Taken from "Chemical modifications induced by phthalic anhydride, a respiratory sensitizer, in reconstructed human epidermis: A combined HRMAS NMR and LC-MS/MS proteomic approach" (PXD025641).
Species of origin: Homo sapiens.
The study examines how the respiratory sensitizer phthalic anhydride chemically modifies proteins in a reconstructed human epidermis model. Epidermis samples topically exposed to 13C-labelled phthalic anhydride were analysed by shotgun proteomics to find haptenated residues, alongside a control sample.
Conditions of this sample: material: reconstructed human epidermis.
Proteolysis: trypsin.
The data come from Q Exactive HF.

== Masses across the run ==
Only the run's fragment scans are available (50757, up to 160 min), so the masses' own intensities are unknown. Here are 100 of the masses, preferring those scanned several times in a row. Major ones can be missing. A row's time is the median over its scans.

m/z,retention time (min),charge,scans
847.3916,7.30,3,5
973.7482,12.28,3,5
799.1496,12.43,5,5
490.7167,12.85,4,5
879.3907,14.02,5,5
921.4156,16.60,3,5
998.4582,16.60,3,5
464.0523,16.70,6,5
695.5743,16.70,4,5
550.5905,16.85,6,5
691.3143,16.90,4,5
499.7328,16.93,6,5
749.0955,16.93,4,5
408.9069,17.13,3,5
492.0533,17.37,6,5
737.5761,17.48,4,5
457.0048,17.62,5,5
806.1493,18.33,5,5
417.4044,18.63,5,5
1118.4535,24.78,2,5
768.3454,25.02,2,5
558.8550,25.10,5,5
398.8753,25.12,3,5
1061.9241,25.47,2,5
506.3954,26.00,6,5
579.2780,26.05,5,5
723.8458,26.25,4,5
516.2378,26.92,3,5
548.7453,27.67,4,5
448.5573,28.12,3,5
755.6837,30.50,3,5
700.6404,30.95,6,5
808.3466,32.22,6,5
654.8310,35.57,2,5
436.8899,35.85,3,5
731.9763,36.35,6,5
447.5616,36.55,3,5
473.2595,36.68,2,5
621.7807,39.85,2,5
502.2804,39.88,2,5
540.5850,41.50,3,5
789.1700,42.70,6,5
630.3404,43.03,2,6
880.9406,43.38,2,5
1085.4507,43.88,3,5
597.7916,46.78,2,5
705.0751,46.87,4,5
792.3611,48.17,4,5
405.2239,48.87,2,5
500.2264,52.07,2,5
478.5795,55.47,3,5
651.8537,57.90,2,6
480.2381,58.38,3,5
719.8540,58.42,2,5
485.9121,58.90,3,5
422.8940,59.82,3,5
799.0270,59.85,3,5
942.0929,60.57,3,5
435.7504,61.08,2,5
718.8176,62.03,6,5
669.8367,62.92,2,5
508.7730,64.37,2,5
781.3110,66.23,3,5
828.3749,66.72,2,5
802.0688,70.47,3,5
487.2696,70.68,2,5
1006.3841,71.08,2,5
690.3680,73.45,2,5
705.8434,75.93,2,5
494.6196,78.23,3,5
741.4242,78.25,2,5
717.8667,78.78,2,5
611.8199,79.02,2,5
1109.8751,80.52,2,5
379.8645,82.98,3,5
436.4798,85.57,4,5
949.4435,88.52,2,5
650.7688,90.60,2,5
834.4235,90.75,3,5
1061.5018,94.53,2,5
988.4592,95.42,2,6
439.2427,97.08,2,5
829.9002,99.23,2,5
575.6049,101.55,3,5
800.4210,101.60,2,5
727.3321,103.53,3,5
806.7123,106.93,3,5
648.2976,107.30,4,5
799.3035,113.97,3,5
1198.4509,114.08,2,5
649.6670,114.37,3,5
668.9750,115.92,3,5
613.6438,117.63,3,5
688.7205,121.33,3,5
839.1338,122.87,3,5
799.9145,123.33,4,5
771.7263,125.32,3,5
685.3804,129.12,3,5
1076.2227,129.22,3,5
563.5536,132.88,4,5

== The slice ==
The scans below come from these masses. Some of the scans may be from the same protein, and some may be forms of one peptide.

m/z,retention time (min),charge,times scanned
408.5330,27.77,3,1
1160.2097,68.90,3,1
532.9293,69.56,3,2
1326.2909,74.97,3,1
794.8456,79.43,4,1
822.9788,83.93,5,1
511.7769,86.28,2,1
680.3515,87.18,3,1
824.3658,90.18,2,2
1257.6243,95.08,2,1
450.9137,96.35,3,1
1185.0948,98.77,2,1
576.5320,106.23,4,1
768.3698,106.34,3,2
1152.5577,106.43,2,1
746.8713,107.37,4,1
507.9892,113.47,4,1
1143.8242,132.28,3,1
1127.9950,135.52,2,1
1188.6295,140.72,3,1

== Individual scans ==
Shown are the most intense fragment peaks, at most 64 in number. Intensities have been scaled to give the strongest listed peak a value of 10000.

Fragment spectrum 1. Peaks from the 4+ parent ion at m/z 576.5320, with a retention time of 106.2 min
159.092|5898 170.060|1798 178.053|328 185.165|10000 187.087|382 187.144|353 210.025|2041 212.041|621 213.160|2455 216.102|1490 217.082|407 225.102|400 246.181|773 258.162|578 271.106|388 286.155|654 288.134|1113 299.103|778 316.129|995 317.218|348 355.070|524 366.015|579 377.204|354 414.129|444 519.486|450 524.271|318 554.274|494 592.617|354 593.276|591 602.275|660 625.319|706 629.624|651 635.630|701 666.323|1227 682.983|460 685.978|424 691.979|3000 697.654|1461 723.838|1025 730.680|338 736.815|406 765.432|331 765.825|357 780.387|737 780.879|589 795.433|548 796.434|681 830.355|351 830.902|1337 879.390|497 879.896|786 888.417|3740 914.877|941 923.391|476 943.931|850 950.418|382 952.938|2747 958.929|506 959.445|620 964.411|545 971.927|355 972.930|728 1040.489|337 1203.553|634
Assigned peaks: {"W immonium": 159.092, "a2+": 185.165, "b2+": 213.160, "int DT": 217.082, "y2+": 246.181, "int VW-CO": 258.162, "int VW": 286.155, "int WE-CO": 288.134, "int WE": 316.129, "y3+": 317.218, "y13+++": 554.274, "y14+++": 592.617, "y9-H2O++": 593.276, "y9++": 602.275, "y15+++": 635.630, "y10++": 666.323, "y16+++": 697.654, "y11++": 723.838, "y17+++": 730.680, "y6+": 765.432, "y12++": 780.387, "y13++": 830.902, "y14-NH3++": 879.896, "y14++": 888.417, "y15-H2O++": 943.931, "y15++": 952.938, "y8+": 1040.489, "y9+": 1203.553}
Proposed peptide: LVWEDTLDKYC[+57.0215]DREYAVK
Estimated probability: 0.99
Source protein: a variant or close relative of Extracellular matrix protein 1 (ECM1, Q16610)

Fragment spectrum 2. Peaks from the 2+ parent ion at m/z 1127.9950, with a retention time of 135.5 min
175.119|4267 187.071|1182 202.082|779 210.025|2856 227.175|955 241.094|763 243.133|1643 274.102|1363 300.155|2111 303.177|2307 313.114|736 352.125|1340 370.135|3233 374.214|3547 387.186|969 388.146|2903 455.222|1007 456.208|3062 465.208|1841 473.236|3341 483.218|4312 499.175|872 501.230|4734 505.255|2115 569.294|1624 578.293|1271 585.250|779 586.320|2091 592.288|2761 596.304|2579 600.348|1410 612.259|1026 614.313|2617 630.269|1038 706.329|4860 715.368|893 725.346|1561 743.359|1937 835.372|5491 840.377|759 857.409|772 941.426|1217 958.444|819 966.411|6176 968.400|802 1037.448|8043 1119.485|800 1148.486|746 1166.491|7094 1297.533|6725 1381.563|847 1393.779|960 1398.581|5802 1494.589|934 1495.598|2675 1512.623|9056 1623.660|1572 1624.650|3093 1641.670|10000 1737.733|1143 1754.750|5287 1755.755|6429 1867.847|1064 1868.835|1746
Assigned peaks: {"y1+": 175.119, "int GE": 187.071, "b3+": 202.082, "int LL": 227.175, "b4-H2O+": 241.094, "int EL": 243.133, "int SGE": 274.102, "int GEL": 300.155, "y2+": 303.177, "b5-H2O+": 370.135, "y3+": 374.214, "int SGEL": 387.186, "b5+": 388.146, "a6+": 473.236, "b6-H2O+": 483.218, "b6+": 501.230, "y4+": 505.255, "a7+": 586.320, "y5+": 592.288, "b7-H2O+": 596.304, "b7+": 614.313, "y6+": 706.329, "b8-H2O+": 725.346, "b8+": 743.359, "y7+": 835.372, "b9-NH3+": 840.377, "b10-NH3+": 941.426, "b10+": 958.444, "y8+": 966.411, "y9+": 1037.448, "p-NH3++": 1119.485, "y10-H2O+": 1148.486, "y10+": 1166.491, "y11+": 1297.533, "y12-NH3+": 1381.563, "y12+": 1398.581, "y13-NH3+": 1495.598, "y13+": 1512.623, "y14-H2O+": 1623.660, "y14-NH3+": 1624.650, "y14+": 1641.670, "y15-NH3+": 1737.733, "y15+": 1754.750, "y15+ isotope": 1755.755, "y16+": 1867.847, "y16+ isotope": 1868.835}
Proposed peptide: GGSGELLENTMEAMENSMAQR
Estimated probability: 0.99
Source protein: Lysophospholipase D GDPD3 (GDPD3, Q7L5L3)

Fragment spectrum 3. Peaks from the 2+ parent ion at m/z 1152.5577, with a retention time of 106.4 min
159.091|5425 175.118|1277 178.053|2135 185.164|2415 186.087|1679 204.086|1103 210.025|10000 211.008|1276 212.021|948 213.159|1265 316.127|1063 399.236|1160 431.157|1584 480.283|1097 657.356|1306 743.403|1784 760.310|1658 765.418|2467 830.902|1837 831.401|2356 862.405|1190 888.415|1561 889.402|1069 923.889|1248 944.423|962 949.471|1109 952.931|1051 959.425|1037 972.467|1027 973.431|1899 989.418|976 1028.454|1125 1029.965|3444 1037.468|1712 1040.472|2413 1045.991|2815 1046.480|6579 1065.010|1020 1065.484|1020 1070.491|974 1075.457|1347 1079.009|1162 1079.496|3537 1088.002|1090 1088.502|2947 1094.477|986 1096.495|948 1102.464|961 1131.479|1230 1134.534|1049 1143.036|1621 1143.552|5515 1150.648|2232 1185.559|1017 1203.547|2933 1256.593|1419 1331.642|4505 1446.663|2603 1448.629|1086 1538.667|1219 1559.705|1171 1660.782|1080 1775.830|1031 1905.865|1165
Assigned peaks: {"W immonium": 159.091, "a2+": 185.164, "b2+": 213.159, "int WE": 316.127, "b3+": 399.236, "int WED": 431.157, "y4+": 480.283, "y6+": 765.418, "y13++": 830.902, "y13++ isotope": 831.401, "y14++": 888.415, "y15-NH3++": 944.423, "y15++": 952.931, "b8+": 972.467, "y16-NH3++": 1037.468, "y8+": 1040.472, "y16++": 1045.991, "b17-NH3++": 1070.491, "b17++": 1079.009, "p-H2O++": 1143.036, "p-NH3++": 1143.552, "y9-H2O+": 1185.559, "y9+": 1203.547, "y10+": 1331.642, "y11+": 1446.663, "b12+": 1538.667, "y13+": 1660.782, "y14+": 1775.830}
Proposed peptide: LVWEDTLDKYC[+57.0215]DREYAVK with an M+1 precursor
Estimated probability: 0.99
Source protein: a variant or close relative of Extracellular matrix protein 1 (ECM1, Q16610)

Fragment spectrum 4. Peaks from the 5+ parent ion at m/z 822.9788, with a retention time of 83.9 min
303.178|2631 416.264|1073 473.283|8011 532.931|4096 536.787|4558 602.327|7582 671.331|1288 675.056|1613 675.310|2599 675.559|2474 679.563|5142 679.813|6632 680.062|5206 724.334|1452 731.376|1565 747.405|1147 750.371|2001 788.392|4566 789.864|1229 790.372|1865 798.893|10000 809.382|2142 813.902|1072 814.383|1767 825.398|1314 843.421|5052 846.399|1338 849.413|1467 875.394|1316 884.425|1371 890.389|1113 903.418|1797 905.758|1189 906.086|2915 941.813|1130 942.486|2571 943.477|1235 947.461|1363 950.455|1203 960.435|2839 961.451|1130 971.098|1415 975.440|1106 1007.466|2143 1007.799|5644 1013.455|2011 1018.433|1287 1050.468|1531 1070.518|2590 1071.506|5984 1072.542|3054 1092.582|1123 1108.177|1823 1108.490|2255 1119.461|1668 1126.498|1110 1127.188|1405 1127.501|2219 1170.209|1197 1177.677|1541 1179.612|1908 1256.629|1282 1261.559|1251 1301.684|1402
Assigned peaks: {"y2+": 303.178, "y3+": 416.264, "y4+": 473.283, "y5+": 602.327, "y6+": 731.376, "y7+": 788.392, "b9-H2O+": 825.398, "b9+": 843.421, "y17-H2O++": 890.389, "y8+": 903.418, "b10+": 942.486, "y9+": 960.435, "b30+++": 1007.466, "b30+++ isotope": 1007.799, "y29+++": 1013.455, "b31+++": 1050.468, "b14+": 1256.629}
Proposed peptide: AGTGLKGEEVEGAGWMPGREPTTHAEAQGDEGDGEEGLQR with an M+2 precursor
Estimated probability: 0.90
Source protein: Protein AHNAK2 (AHNAK2, Q8IVF2)

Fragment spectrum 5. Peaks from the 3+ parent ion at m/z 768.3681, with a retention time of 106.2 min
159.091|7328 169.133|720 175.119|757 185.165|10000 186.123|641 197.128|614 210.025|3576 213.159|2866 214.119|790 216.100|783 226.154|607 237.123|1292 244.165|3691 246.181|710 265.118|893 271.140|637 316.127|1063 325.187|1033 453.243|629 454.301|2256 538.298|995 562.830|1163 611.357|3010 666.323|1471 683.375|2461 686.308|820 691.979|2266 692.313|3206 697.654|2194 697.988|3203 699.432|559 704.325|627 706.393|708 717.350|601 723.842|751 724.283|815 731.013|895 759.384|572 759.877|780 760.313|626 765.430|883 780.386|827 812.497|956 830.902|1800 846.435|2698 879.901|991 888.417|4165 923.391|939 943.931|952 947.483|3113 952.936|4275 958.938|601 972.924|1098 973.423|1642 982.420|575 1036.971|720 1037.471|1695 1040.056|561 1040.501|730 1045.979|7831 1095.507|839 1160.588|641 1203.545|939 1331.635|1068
The same neutral mass as scan 1, in a different charge state and at about the same time. The peaks in common include that scan's y9+, y10++, y11++, y12++, y13++, y14++, y15++ and y16+++.
Assigned peaks: {"W immonium": 159.091, "a2+": 185.165, "b2+": 213.159, "y2+": 246.181, "int WE": 316.127, "y10++": 666.323, "y16+++": 697.654, "y16+++ isotope": 697.988, "y11++": 723.842, "y6+": 765.430, "y12++": 780.386, "y13++": 830.902, "y14-NH3++": 879.901, "y14++": 888.417, "y15-H2O++": 943.931, "y15++": 952.936, "y16-H2O++": 1036.971, "y16-NH3++": 1037.471, "y16++": 1045.979, "y17++": 1095.507, "y9+": 1203.545, "y10+": 1331.635}
Proposed peptide: LVWEDTLDKYC[+57.0215]DREYAVK
Estimated probability: 0.90
Source protein: a variant or close relative of Extracellular matrix protein 1 (ECM1, Q16610)

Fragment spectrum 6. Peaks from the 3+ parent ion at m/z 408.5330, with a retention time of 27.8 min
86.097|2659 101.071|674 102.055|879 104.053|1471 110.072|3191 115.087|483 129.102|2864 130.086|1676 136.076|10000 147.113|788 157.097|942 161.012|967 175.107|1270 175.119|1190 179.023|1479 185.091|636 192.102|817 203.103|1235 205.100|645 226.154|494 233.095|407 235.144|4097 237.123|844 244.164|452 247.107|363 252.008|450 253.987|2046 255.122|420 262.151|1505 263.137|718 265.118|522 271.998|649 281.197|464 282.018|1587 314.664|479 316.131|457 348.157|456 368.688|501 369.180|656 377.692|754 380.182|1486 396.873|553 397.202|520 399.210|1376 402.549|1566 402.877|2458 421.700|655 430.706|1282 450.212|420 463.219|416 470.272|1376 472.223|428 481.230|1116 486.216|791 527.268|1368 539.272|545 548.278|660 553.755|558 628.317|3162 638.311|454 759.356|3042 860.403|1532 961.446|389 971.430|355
Assigned peaks: {"Q immonium": 101.071, "M immonium": 104.053, "H immonium": 110.072, "Y immonium": 136.076, "int TT-CO": 175.107, "y1+": 175.119, "int TT-H2O": 185.091, "int TT": 203.103, "int TM-CO": 205.100, "int TM": 233.095, "a2+": 235.144, "int YT-CO": 237.123, "int YT-H2O": 247.107, "y2+": 262.151, "b2+": 263.137, "int YT": 265.118, "y5++": 314.664, "y6++": 380.182, "y3+": 399.210, "y7-H2O++": 421.700, "y7++": 430.706, "y8-H2O++": 472.223, "y8++": 481.230, "y4+": 527.268, "y9-H2O++": 553.755, "y5+": 628.317, "y6+": 759.356, "y7+": 860.403, "y8+": 961.446}
Proposed peptide: VYTTMTQHSR
Estimated probability: 0.99
Source protein: Protein AHNAK2 (AHNAK2, Q8IVF2)

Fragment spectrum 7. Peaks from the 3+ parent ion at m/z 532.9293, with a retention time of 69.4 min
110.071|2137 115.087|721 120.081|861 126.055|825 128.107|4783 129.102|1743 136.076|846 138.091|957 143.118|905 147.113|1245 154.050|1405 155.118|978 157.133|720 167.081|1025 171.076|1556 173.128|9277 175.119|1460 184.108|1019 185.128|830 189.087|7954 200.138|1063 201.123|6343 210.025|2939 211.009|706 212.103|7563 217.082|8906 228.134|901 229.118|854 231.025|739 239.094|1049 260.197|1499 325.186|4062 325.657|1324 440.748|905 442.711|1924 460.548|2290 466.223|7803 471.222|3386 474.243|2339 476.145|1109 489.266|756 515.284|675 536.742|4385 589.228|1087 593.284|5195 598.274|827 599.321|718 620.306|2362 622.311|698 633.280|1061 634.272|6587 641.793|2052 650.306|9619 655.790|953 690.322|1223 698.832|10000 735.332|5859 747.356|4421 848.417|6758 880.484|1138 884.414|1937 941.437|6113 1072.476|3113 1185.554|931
Assigned peaks: {"H immonium": 110.071, "a2+": 173.128, "y1+": 175.119, "int PN-CO": 184.108, "int NL-CO": 200.138, "b2+": 201.123, "int PN": 212.103, "int NL": 228.134, "int PNL": 325.186, "y7++": 442.711, "y12+++": 466.223, "y8++": 471.222, "y4+": 474.243, "y9++": 536.742, "y10++": 593.284, "y5+": 634.272, "y11-NH3++": 641.793, "y11++": 650.306, "y12-NH3++": 690.322, "y12++": 698.832, "y6+": 747.356, "y7+": 884.414, "y8+": 941.437, "y9+": 1072.476, "y10+": 1185.554}
Proposed peptide: VTPNLMGHLC[+57.0215]GNQR
Estimated probability: 0.99
Source protein: Extracellular matrix protein 1 (ECM1, Q16610)
Likely co-fragmented peptide: SEIDMNDIK, charge 2, m/z 532.75; its peaks: y1+ 147.113, b2+ 217.082, y2+ 260.197, y4+ 489.266, y5+ 620.306, y6+ 735.332, y7+ 848.417

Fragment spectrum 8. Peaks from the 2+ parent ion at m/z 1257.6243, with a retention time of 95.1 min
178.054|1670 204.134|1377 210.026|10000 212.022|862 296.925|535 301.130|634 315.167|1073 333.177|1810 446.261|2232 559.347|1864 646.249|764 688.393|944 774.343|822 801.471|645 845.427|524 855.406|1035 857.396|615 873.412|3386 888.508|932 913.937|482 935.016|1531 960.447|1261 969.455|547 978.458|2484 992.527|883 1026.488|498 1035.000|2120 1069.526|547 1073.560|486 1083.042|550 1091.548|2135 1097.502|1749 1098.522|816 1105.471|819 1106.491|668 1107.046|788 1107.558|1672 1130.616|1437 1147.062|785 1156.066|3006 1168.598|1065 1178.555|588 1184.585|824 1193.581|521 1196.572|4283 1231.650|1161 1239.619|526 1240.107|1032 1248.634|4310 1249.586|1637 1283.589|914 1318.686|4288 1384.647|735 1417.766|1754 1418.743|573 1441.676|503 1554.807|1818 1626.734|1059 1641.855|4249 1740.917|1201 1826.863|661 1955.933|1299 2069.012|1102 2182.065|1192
Assigned peaks: {"y2+": 204.134, "b2+": 301.130, "y3-H2O+": 315.167, "y3+": 333.177, "y4+": 446.261, "y5+": 559.347, "b5+": 646.249, "y6+": 688.393, "b6+": 774.343, "y7+": 801.471, "b7-H2O+": 855.406, "b17++": 857.396, "b7+": 873.412, "y8+": 888.508, "b18++": 913.937, "y19++": 935.016, "b8+": 960.447, "b19-H2O++": 969.455, "b19++": 978.458, "y20++": 992.527, "b20-NH3++": 1026.488, "b20++": 1035.000, "b21-NH3++": 1083.042, "b21++": 1091.548, "b9+": 1097.502, "y22++": 1107.558, "y12+": 1130.616, "b22-H2O++": 1147.062, "b22++": 1156.066, "b10-H2O+": 1178.555, "b23++": 1184.585, "b10+": 1196.572, "y13+": 1231.650, "p-H2O++": 1248.634, "b11+": 1283.589, "y14+": 1318.686, "b12+": 1384.647, "y15+": 1417.766, "b13+": 1441.676, "y16+": 1554.807, "b16+": 1626.734, "y17+": 1641.855, "y18+": 1740.917, "b18+": 1826.863, "b19+": 1955.933, "b20+": 2069.012, "b21+": 2182.065}
Proposed peptide: WNTEDKVSHVSTGGGASLELLEGK
Estimated probability: 0.99
Source protein: Phosphoglycerate kinase 1 (PGK1, P00558) (or a close relative)

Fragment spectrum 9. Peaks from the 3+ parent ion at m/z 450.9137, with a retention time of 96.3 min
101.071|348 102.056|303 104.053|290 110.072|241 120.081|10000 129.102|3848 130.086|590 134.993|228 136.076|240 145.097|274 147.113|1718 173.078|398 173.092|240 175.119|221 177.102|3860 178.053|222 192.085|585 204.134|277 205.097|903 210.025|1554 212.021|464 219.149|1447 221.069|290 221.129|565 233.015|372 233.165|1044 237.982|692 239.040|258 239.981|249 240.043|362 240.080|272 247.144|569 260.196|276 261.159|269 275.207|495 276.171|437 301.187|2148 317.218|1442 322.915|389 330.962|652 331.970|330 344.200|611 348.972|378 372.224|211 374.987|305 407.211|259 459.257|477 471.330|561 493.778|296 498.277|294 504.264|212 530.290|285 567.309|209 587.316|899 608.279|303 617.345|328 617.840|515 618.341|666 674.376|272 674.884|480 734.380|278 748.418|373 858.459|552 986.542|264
Assigned peaks: {"M immonium": 104.053, "F immonium": 120.081, "y1-H2O+": 129.102, "y1-NH3+": 130.086, "y1+": 147.113, "y2+": 204.134, "y5-H2O++": 221.129, "b2+": 276.171, "y3+": 301.187, "y4+": 372.224, "b3+": 407.211, "y5+": 459.257, "b4+": 504.264, "y6+": 530.290, "y7+": 587.316, "b5+": 617.345, "y8+": 734.380}
Proposed peptide: FKMPLFGASAPGK
Estimated probability: 0.99
Source protein: Protein AHNAK2 (AHNAK2, Q8IVF2)

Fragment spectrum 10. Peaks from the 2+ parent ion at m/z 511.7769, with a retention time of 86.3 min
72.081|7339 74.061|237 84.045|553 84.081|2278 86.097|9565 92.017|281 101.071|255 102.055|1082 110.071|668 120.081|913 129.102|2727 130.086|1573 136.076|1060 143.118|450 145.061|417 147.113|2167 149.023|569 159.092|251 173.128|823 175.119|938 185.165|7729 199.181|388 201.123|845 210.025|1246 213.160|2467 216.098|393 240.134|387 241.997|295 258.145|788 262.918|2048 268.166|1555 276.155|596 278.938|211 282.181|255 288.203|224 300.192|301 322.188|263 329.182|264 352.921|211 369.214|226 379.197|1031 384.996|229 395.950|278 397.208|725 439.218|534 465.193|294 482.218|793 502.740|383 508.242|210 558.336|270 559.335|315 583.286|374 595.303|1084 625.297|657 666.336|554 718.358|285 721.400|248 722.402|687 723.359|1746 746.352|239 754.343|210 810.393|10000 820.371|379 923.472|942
Assigned peaks: {"V immonium": 72.081, "L/I immonium": 86.097, "F immonium": 120.081, "int SG": 145.061, "int LS-CO": 173.128, "y1+": 175.119, "a2+": 185.165, "int LS": 201.123, "b2+": 213.160, "int SGA": 216.098, "int LSG-H2O": 240.134, "int LSG": 258.145, "b3-H2O+": 282.181, "b3+": 300.192, "y2+": 322.188, "int LSGA": 329.182, "y3-NH3+": 465.193, "y3+": 482.218, "y4+": 595.303, "y5+": 666.336, "y6+": 723.359, "y7+": 810.393, "y8+": 923.472}
Proposed peptide: VLSGALC[+57.0215]FR
Estimated probability: 0.99
Source protein: Interleukin-36 receptor antagonist protein (IL36RN, Q9UBH0)

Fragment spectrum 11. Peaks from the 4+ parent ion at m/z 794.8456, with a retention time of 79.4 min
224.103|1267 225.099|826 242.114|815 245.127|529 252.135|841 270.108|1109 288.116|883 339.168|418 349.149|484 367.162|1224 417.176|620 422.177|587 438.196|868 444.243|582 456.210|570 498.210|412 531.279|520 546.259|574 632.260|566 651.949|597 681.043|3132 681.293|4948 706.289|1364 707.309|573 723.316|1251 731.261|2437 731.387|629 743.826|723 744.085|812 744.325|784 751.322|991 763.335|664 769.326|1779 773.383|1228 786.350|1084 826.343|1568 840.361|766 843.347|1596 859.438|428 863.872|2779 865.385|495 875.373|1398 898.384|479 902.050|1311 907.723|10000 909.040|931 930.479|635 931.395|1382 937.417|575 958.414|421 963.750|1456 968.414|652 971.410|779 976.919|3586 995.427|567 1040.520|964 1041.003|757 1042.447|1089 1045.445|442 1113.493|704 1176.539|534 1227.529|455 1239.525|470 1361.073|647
Assigned peaks: {"int SH": 225.099, "int PF": 245.127, "b3-H2O+": 270.108, "b3+": 288.116, "b4-H2O+": 367.162, "int PFGD": 417.176, "y6++": 422.177, "b5-H2O+": 438.196, "b5+": 456.210, "y4+": 546.259, "y5+": 706.289, "y11++": 707.309, "y21+++": 826.343, "y6+": 843.347, "y14++": 863.872, "y22+++": 875.373, "y23+++": 907.723, "y24+++": 931.395, "y25+++": 963.750, "y16-NH3++": 968.414, "y7+": 971.410, "y16++": 976.919, "y8+": 1042.447, "y17++": 1045.445, "y9+": 1113.493, "y10+": 1227.529, "y23++": 1361.073}
Proposed peptide: EGTPAPFGDQSHPEPESWNAAQHC[+57.0215]QQDR
Estimated probability: 0.99
Source protein: Extracellular matrix protein 1 (ECM1, Q16610)

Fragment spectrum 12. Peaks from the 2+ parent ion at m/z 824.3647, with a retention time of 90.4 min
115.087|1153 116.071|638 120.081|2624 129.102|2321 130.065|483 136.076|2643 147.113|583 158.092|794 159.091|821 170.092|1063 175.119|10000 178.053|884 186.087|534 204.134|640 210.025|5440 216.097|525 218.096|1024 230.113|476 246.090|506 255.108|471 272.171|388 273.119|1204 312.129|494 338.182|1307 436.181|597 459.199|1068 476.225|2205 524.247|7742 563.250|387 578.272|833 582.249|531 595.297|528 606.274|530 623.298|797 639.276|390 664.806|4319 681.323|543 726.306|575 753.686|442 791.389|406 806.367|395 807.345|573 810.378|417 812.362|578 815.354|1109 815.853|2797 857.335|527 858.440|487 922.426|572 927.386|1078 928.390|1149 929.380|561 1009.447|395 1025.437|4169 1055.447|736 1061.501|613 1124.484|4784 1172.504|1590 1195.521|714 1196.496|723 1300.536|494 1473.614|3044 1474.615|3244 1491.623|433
Assigned peaks: {"F immonium": 120.081, "Y immonium": 136.076, "y1-NH3+": 158.092, "y1+": 175.119, "y2-NH3+": 273.119, "y3-NH3+": 436.181, "b4-NH3+": 459.199, "b4+": 476.225, "y4+": 524.247, "a5+": 595.297, "b5+": 623.298, "y5+": 639.276, "y11++": 664.806, "y6+": 726.306, "b7+": 791.389, "p-H2O++": 815.354, "p-NH3++": 815.853, "b8+": 922.426, "y8+": 928.390, "y9+": 1025.437, "b10+": 1124.484, "y10+": 1172.504, "b11+": 1195.521, "b13+": 1473.614, "b13+ isotope": 1474.615}
Proposed peptide: FGDRFPAMSDAYDR
Estimated probability: 0.99
Source protein: Purine nucleoside phosphorylase (PNP, P00491)

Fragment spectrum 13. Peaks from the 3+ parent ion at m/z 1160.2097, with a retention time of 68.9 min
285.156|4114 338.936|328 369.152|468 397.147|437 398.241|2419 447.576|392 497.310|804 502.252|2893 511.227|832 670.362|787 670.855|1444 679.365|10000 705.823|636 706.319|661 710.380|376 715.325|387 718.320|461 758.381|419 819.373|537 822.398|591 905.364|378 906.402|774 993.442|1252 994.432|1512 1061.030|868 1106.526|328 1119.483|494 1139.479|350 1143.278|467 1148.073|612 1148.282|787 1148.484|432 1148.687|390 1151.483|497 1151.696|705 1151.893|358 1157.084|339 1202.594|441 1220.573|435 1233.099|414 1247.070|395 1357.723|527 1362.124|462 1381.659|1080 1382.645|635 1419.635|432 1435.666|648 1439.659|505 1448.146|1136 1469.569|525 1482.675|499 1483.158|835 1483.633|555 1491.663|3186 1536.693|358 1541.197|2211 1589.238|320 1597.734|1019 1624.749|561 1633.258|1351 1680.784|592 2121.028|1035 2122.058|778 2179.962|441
Assigned peaks: {"b3+": 285.156, "b4+": 398.241, "b5+": 497.310, "y4+": 502.252, "y6+": 718.320, "y7+": 819.373, "y8+": 906.402, "y9+": 993.442, "y10+": 1106.526, "y11+": 1220.573, "y25++": 1247.070, "y27++": 1362.124, "y28++": 1419.635, "y14+": 1435.666, "y29++": 1448.146, "y30-H2O++": 1482.675, "y30-NH3++": 1483.158, "y30++": 1491.663, "y15+": 1536.693, "y31++": 1541.197, "y32-NH3++": 1589.238, "y32++": 1597.734, "y33-NH3++": 1624.749, "y33++": 1633.258, "y22+": 2179.962}
Proposed peptide: NVALVSGDTENAKGQGEQGSTGGTNISSTSEPKEE
Estimated probability: 0.99
Source protein: Extracellular matrix protein 1 (ECM1, Q16610)

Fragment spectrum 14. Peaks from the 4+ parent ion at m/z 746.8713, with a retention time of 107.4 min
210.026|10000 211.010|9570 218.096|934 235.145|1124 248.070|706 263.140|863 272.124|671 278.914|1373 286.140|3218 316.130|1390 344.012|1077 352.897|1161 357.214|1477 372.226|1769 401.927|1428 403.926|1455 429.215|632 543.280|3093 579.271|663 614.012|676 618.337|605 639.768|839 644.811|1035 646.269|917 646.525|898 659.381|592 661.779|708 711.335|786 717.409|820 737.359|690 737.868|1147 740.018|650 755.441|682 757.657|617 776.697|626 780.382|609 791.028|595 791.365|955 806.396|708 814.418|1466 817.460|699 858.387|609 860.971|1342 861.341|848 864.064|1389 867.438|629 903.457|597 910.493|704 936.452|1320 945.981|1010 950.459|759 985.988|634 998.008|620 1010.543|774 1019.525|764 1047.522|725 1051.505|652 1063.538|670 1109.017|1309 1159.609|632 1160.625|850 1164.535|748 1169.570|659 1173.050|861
Assigned peaks: {"b3+": 286.140, "y3+": 372.226, "y7+": 755.441, "b8-H2O+": 858.387, "y24+++": 867.438, "y18++": 945.981, "y19++": 1019.525, "y11+": 1159.609, "y22++": 1169.570}
Proposed peptide: LGDVYVNDAFGTAHR[+0.9840]AHSSMVGVNLPQK
Estimated probability: 0.25
Alternatives: something else (0.75)
Source protein: Phosphoglycerate kinase 1 (PGK1, P00558), if the peptide is right

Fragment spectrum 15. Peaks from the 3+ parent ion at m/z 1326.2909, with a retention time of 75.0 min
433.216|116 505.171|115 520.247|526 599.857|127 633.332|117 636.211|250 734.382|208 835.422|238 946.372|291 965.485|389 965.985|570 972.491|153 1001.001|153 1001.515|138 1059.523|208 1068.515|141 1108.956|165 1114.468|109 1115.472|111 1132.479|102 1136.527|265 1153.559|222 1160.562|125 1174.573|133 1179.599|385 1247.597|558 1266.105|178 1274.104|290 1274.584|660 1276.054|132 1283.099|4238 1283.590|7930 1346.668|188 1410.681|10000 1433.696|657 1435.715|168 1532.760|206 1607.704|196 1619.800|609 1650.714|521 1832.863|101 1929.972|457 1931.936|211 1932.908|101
Assigned peaks: no ion series assigned
Proposed peptide: no reliable match

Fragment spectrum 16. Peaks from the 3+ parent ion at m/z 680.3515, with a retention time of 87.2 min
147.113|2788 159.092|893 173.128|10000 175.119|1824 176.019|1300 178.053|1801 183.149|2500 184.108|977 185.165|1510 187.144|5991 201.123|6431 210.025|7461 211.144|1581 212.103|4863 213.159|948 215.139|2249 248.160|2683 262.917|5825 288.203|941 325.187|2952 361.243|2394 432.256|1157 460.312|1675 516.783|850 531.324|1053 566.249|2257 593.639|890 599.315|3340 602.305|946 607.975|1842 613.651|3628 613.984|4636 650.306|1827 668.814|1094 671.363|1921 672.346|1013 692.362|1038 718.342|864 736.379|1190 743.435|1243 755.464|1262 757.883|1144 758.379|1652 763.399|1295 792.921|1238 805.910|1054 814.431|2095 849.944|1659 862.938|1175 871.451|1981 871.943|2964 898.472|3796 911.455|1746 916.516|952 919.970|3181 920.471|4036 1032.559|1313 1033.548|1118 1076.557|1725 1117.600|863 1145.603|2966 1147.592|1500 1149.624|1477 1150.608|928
Relative to scan 7, this peptide measures about 442.27 Da heavier. Recurring here: scan 7's b2+. Shifted by that mass, divided by the ion's charge: scan 7's y4+ to 916.516 (y8+ here), y5+ to 1076.557 (y9+ here), y8++ to 692.362 (y12++ here), y9++ to 757.883 (y13++ here), y10++ to 814.431 (y14++ here).
Assigned peaks: {"y1+": 147.113, "a2+": 173.128, "b2+": 201.123, "y2+": 248.160, "int PNL": 325.187, "y3+": 361.243, "y4+": 460.312, "y16+++": 613.651, "y16+++ isotope": 613.984, "int PNLMGH": 650.306, "y12++": 692.362, "y13++": 757.883, "y13++ isotope": 758.379, "y14-NH3++": 805.910, "y14++": 814.431, "y15-NH3++": 862.938, "y15++": 871.451, "y16-NH3++": 911.455, "y8+": 916.516, "y16++": 919.970, "y16++ isotope": 920.471, "y9+": 1076.557}
Proposed peptide: VTPNLMGHLC[+57.0215]GNQR[+0.9840]VLTK
Estimated probability: 0.85
Alternatives: something else (0.15)
Source protein: Extracellular matrix protein 1 (ECM1, Q16610)

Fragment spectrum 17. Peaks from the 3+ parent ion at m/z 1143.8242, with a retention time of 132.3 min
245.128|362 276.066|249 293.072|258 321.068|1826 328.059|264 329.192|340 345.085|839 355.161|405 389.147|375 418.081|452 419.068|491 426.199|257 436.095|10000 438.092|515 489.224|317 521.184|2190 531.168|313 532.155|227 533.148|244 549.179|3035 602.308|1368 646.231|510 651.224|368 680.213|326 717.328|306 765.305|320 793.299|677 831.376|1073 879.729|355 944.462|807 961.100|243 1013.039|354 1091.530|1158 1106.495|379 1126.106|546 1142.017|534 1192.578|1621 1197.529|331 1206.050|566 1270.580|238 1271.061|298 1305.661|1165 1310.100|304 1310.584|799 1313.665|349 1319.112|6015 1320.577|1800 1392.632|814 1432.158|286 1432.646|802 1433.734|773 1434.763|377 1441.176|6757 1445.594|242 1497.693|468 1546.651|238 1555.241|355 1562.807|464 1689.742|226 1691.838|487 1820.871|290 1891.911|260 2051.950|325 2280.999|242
Assigned peaks: {"int PF": 245.128, "int C[+57.0215]D": 276.066, "a2+": 293.072, "b2+": 321.068, "y3+": 329.192, "int PEQ": 355.161, "int C[+57.0215]DL": 389.147, "b3-H2O+": 418.081, "int PEQA": 426.199, "b3+": 436.095, "y4+": 489.224, "a4+": 521.184, "b4-H2O+": 531.168, "b4+": 549.179, "y5+": 602.308, "b5+": 646.231, "y6+": 717.328, "a6+": 765.305, "b6+": 793.299, "y7+": 831.376, "y8+": 944.462, "y9+": 1091.530, "y18++": 1106.495, "y19++": 1142.017, "y10+": 1192.578, "y20-NH3++": 1197.529, "y20++": 1206.050, "y11+": 1305.661, "y22-NH3++": 1310.584, "y23++": 1392.632, "y24-H2O++": 1432.158, "y24-NH3++": 1432.646, "y25++": 1497.693, "y13+": 1562.807, "y14+": 1691.838, "y15+": 1820.871, "y16+": 1891.911, "y17+": 2051.950}
Proposed peptide: C[+57.0215]C[+57.0215]DLPFPEQAC[+57.0215]C[+57.0215]AEEEKLTFINDLC[+57.0215]GPR
Estimated probability: 0.99
Source protein: Extracellular matrix protein 1 (ECM1, Q16610)

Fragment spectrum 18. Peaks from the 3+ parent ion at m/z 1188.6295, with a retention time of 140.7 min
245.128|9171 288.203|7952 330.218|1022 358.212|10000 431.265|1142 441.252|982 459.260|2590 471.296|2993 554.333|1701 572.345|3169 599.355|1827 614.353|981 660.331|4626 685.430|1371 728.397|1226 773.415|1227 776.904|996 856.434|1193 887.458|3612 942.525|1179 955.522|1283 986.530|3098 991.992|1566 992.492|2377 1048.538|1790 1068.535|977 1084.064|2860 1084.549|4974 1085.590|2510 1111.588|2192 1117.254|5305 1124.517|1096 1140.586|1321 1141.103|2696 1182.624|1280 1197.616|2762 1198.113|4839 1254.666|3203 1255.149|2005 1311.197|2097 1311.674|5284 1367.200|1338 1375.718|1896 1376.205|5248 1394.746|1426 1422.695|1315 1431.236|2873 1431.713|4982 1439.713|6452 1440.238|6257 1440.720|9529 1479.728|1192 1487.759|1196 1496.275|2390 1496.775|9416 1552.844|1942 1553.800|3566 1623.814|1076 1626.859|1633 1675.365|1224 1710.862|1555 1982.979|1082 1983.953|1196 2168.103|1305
Assigned peaks: {"int PF": 245.128, "y2+": 288.203, "int PFI": 358.212, "a4+": 431.265, "b4-H2O+": 441.252, "b4+": 459.260, "int PFII": 471.296, "b5-H2O+": 554.333, "b5+": 572.345, "int PFIIQ": 599.355, "y6+": 660.331, "b6+": 685.430, "int PFIIQE": 728.397, "y7+": 773.415, "y14++": 776.904, "y8+": 887.458, "b8+": 942.525, "y9+": 986.530, "y19++": 991.992, "y19++ isotope": 992.492, "y20++": 1048.538, "y21++": 1084.064, "y10+": 1085.590, "y31+++": 1117.254, "y22++": 1140.586, "p-H2O+++": 1182.624, "y23++": 1198.113, "y24++": 1254.666, "y25++": 1311.674, "y26-H2O++": 1367.200, "y26++": 1376.205, "y13-NH3+": 1422.695, "y27-H2O++": 1431.236, "y27-NH3++": 1431.713, "y13+": 1439.713, "y27++": 1440.238, "y13+ isotope": 1440.720, "y28-H2O++": 1487.759, "y28++": 1496.775, "y15+": 1623.814, "y30++": 1626.859, "y31++": 1675.365, "y16+": 1710.862, "y19+": 1982.979}
Proposed peptide: LTPFIIQENLN[+0.9840]LALNSASAIGC[+57.0215]HVVNIGAEDLR
Estimated probability: 0.70
Alternatives: LTPFIIQEN[+0.9840]LNLALNSASAIGC[+57.0215]HVVNIGAEDLR (0.15); something else (0.15)
These differ only in where the modification sits.
Source protein: Plastin-3 (PLS3, P13797)

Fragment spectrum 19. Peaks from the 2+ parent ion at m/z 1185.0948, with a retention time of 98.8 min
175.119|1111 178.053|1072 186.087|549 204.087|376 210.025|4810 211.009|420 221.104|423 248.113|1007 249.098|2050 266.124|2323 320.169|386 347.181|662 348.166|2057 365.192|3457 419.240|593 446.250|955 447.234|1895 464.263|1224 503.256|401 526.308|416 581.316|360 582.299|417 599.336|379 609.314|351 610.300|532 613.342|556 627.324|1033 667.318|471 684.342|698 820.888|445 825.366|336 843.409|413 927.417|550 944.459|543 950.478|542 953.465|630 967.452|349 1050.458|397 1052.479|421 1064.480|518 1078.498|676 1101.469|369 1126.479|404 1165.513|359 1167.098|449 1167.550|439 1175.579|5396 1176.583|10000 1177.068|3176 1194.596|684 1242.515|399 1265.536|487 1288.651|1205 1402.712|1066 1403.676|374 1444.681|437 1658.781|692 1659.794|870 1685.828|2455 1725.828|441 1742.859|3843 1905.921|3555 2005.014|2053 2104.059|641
Assigned peaks: {"y1+": 175.119, "b2-H2O+": 248.113, "b2-NH3+": 249.098, "b2+": 266.124, "b3-H2O+": 347.181, "b3-NH3+": 348.166, "b3+": 365.192, "b4-H2O+": 446.250, "b4-NH3+": 447.234, "b4+": 464.263, "y4+": 526.308, "b5-H2O+": 609.314, "b5-NH3+": 610.300, "y5+": 613.342, "b5+": 627.324, "b6-NH3+": 667.318, "b6+": 684.342, "y16-H2O++": 944.459, "y8+": 950.478, "y16++": 953.465, "y10+": 1175.579, "p-NH3++": 1176.583, "b10+": 1194.596, "y11+": 1288.651, "y12+": 1402.712, "y14+": 1685.828, "y15-NH3+": 1725.828, "y15+": 1742.859, "y16+": 1905.921, "y18+": 2104.059}
Proposed peptide: QHVVYGPWNLPQSSYSHLTR
Estimated probability: 0.99
Source protein: Extracellular matrix protein 1 (ECM1, Q16610)

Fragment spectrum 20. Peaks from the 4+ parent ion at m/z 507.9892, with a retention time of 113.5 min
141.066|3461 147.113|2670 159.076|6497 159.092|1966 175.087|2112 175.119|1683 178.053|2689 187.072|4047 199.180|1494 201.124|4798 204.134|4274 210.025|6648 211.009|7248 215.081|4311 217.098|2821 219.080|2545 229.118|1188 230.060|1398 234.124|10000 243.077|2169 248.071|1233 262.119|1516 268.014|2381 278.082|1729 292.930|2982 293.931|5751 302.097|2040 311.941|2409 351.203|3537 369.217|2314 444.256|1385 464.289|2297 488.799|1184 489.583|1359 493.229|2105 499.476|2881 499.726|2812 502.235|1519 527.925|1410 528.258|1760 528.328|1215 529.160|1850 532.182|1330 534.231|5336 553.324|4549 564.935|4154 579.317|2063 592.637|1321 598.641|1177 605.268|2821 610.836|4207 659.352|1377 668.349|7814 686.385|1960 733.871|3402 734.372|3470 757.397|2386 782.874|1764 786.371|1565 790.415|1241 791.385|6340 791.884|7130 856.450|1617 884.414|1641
Assigned peaks: {"y1+": 147.113, "y2+": 204.134, "a2+": 234.124, "b2+": 262.119, "int GED": 302.097, "y3+": 351.203, "y9+++": 369.217, "y4+": 464.289, "y8++": 488.799, "y12+++": 489.583, "y13+++": 527.925, "y13+++ isotope": 528.258, "y9++": 553.324, "y5+": 579.317, "y10++": 610.836, "y11-H2O++": 659.352, "y11++": 668.349, "y12++": 733.871, "y12++ isotope": 734.372, "y13-NH3++": 782.874, "y13++": 791.385, "y13++ isotope": 791.884, "y15++": 884.414}
Proposed peptide: NFGEDMDDERLKDLFGK
Estimated probability: 0.99
Source protein: Polyadenylate-binding protein 1 (PABPC1, P11940) (or a close relative)

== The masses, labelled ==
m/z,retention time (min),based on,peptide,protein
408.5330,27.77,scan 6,VYTTMTQHSR,AHNAK2
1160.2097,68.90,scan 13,NVALVSGDTENAKGQGEQGSTGGTNISSTSEPKEE,ECM1
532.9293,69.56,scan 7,VTPNLMGHLC[+57.0215]GNQR,ECM1
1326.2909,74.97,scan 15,unassigned,-
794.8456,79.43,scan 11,EGTPAPFGDQSHPEPESWNAAQHC[+57.0215]QQDR,ECM1
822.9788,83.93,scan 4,AGTGLKGEEVEGAGWMPGREPTTHAEAQGDEGDGEEGLQR with an M+2 precursor,AHNAK2
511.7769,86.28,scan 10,VLSGALC[+57.0215]FR,IL36RN
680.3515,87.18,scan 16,VTPNLMGHLC[+57.0215]GNQR[+0.9840]VLTK,ECM1
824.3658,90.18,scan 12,FGDRFPAMSDAYDR,PNP
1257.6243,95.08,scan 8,WNTEDKVSHVSTGGGASLELLEGK,PGK1 (or a close relative)
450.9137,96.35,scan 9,FKMPLFGASAPGK,AHNAK2
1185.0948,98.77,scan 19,QHVVYGPWNLPQSSYSHLTR,ECM1
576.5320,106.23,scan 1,LVWEDTLDKYC[+57.0215]DREYAVK,a variant or close relative of ECM1
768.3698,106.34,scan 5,LVWEDTLDKYC[+57.0215]DREYAVK,a variant or close relative of ECM1
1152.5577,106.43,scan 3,LVWEDTLDKYC[+57.0215]DREYAVK with an M+1 precursor,a variant or close relative of ECM1
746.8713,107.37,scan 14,LGDVYVNDAFGTAHR[+0.9840]AHSSMVGVNLPQK (only a guess),"PGK1, if the peptide is right"
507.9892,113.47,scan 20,NFGEDMDDERLKDLFGK,PABPC1 (or a close relative)
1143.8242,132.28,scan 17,C[+57.0215]C[+57.0215]DLPFPEQAC[+57.0215]C[+57.0215]AEEEKLTFINDLC[+57.0215]GPR,ECM1
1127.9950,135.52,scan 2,GGSGELLENTMEAMENSMAQR,GDPD3
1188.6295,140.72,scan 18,LTPFIIQENLN[+0.9840]LALNSASAIGC[+57.0215]HVVNIGAEDLR (site uncertain),PLS3

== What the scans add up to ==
- Scans 1, 3, 5, 7, 11, 13, 16, 17 and 19: 7 peptides of Extracellular matrix protein 1 (ECM1, Q16610) or of its close relatives.
- Scans 4, 6 and 9: 3 peptides of Protein AHNAK2 (AHNAK2, Q8IVF2). These scans cover residues 523-562, 680-692 and 5534-5543 of its 5795 residues.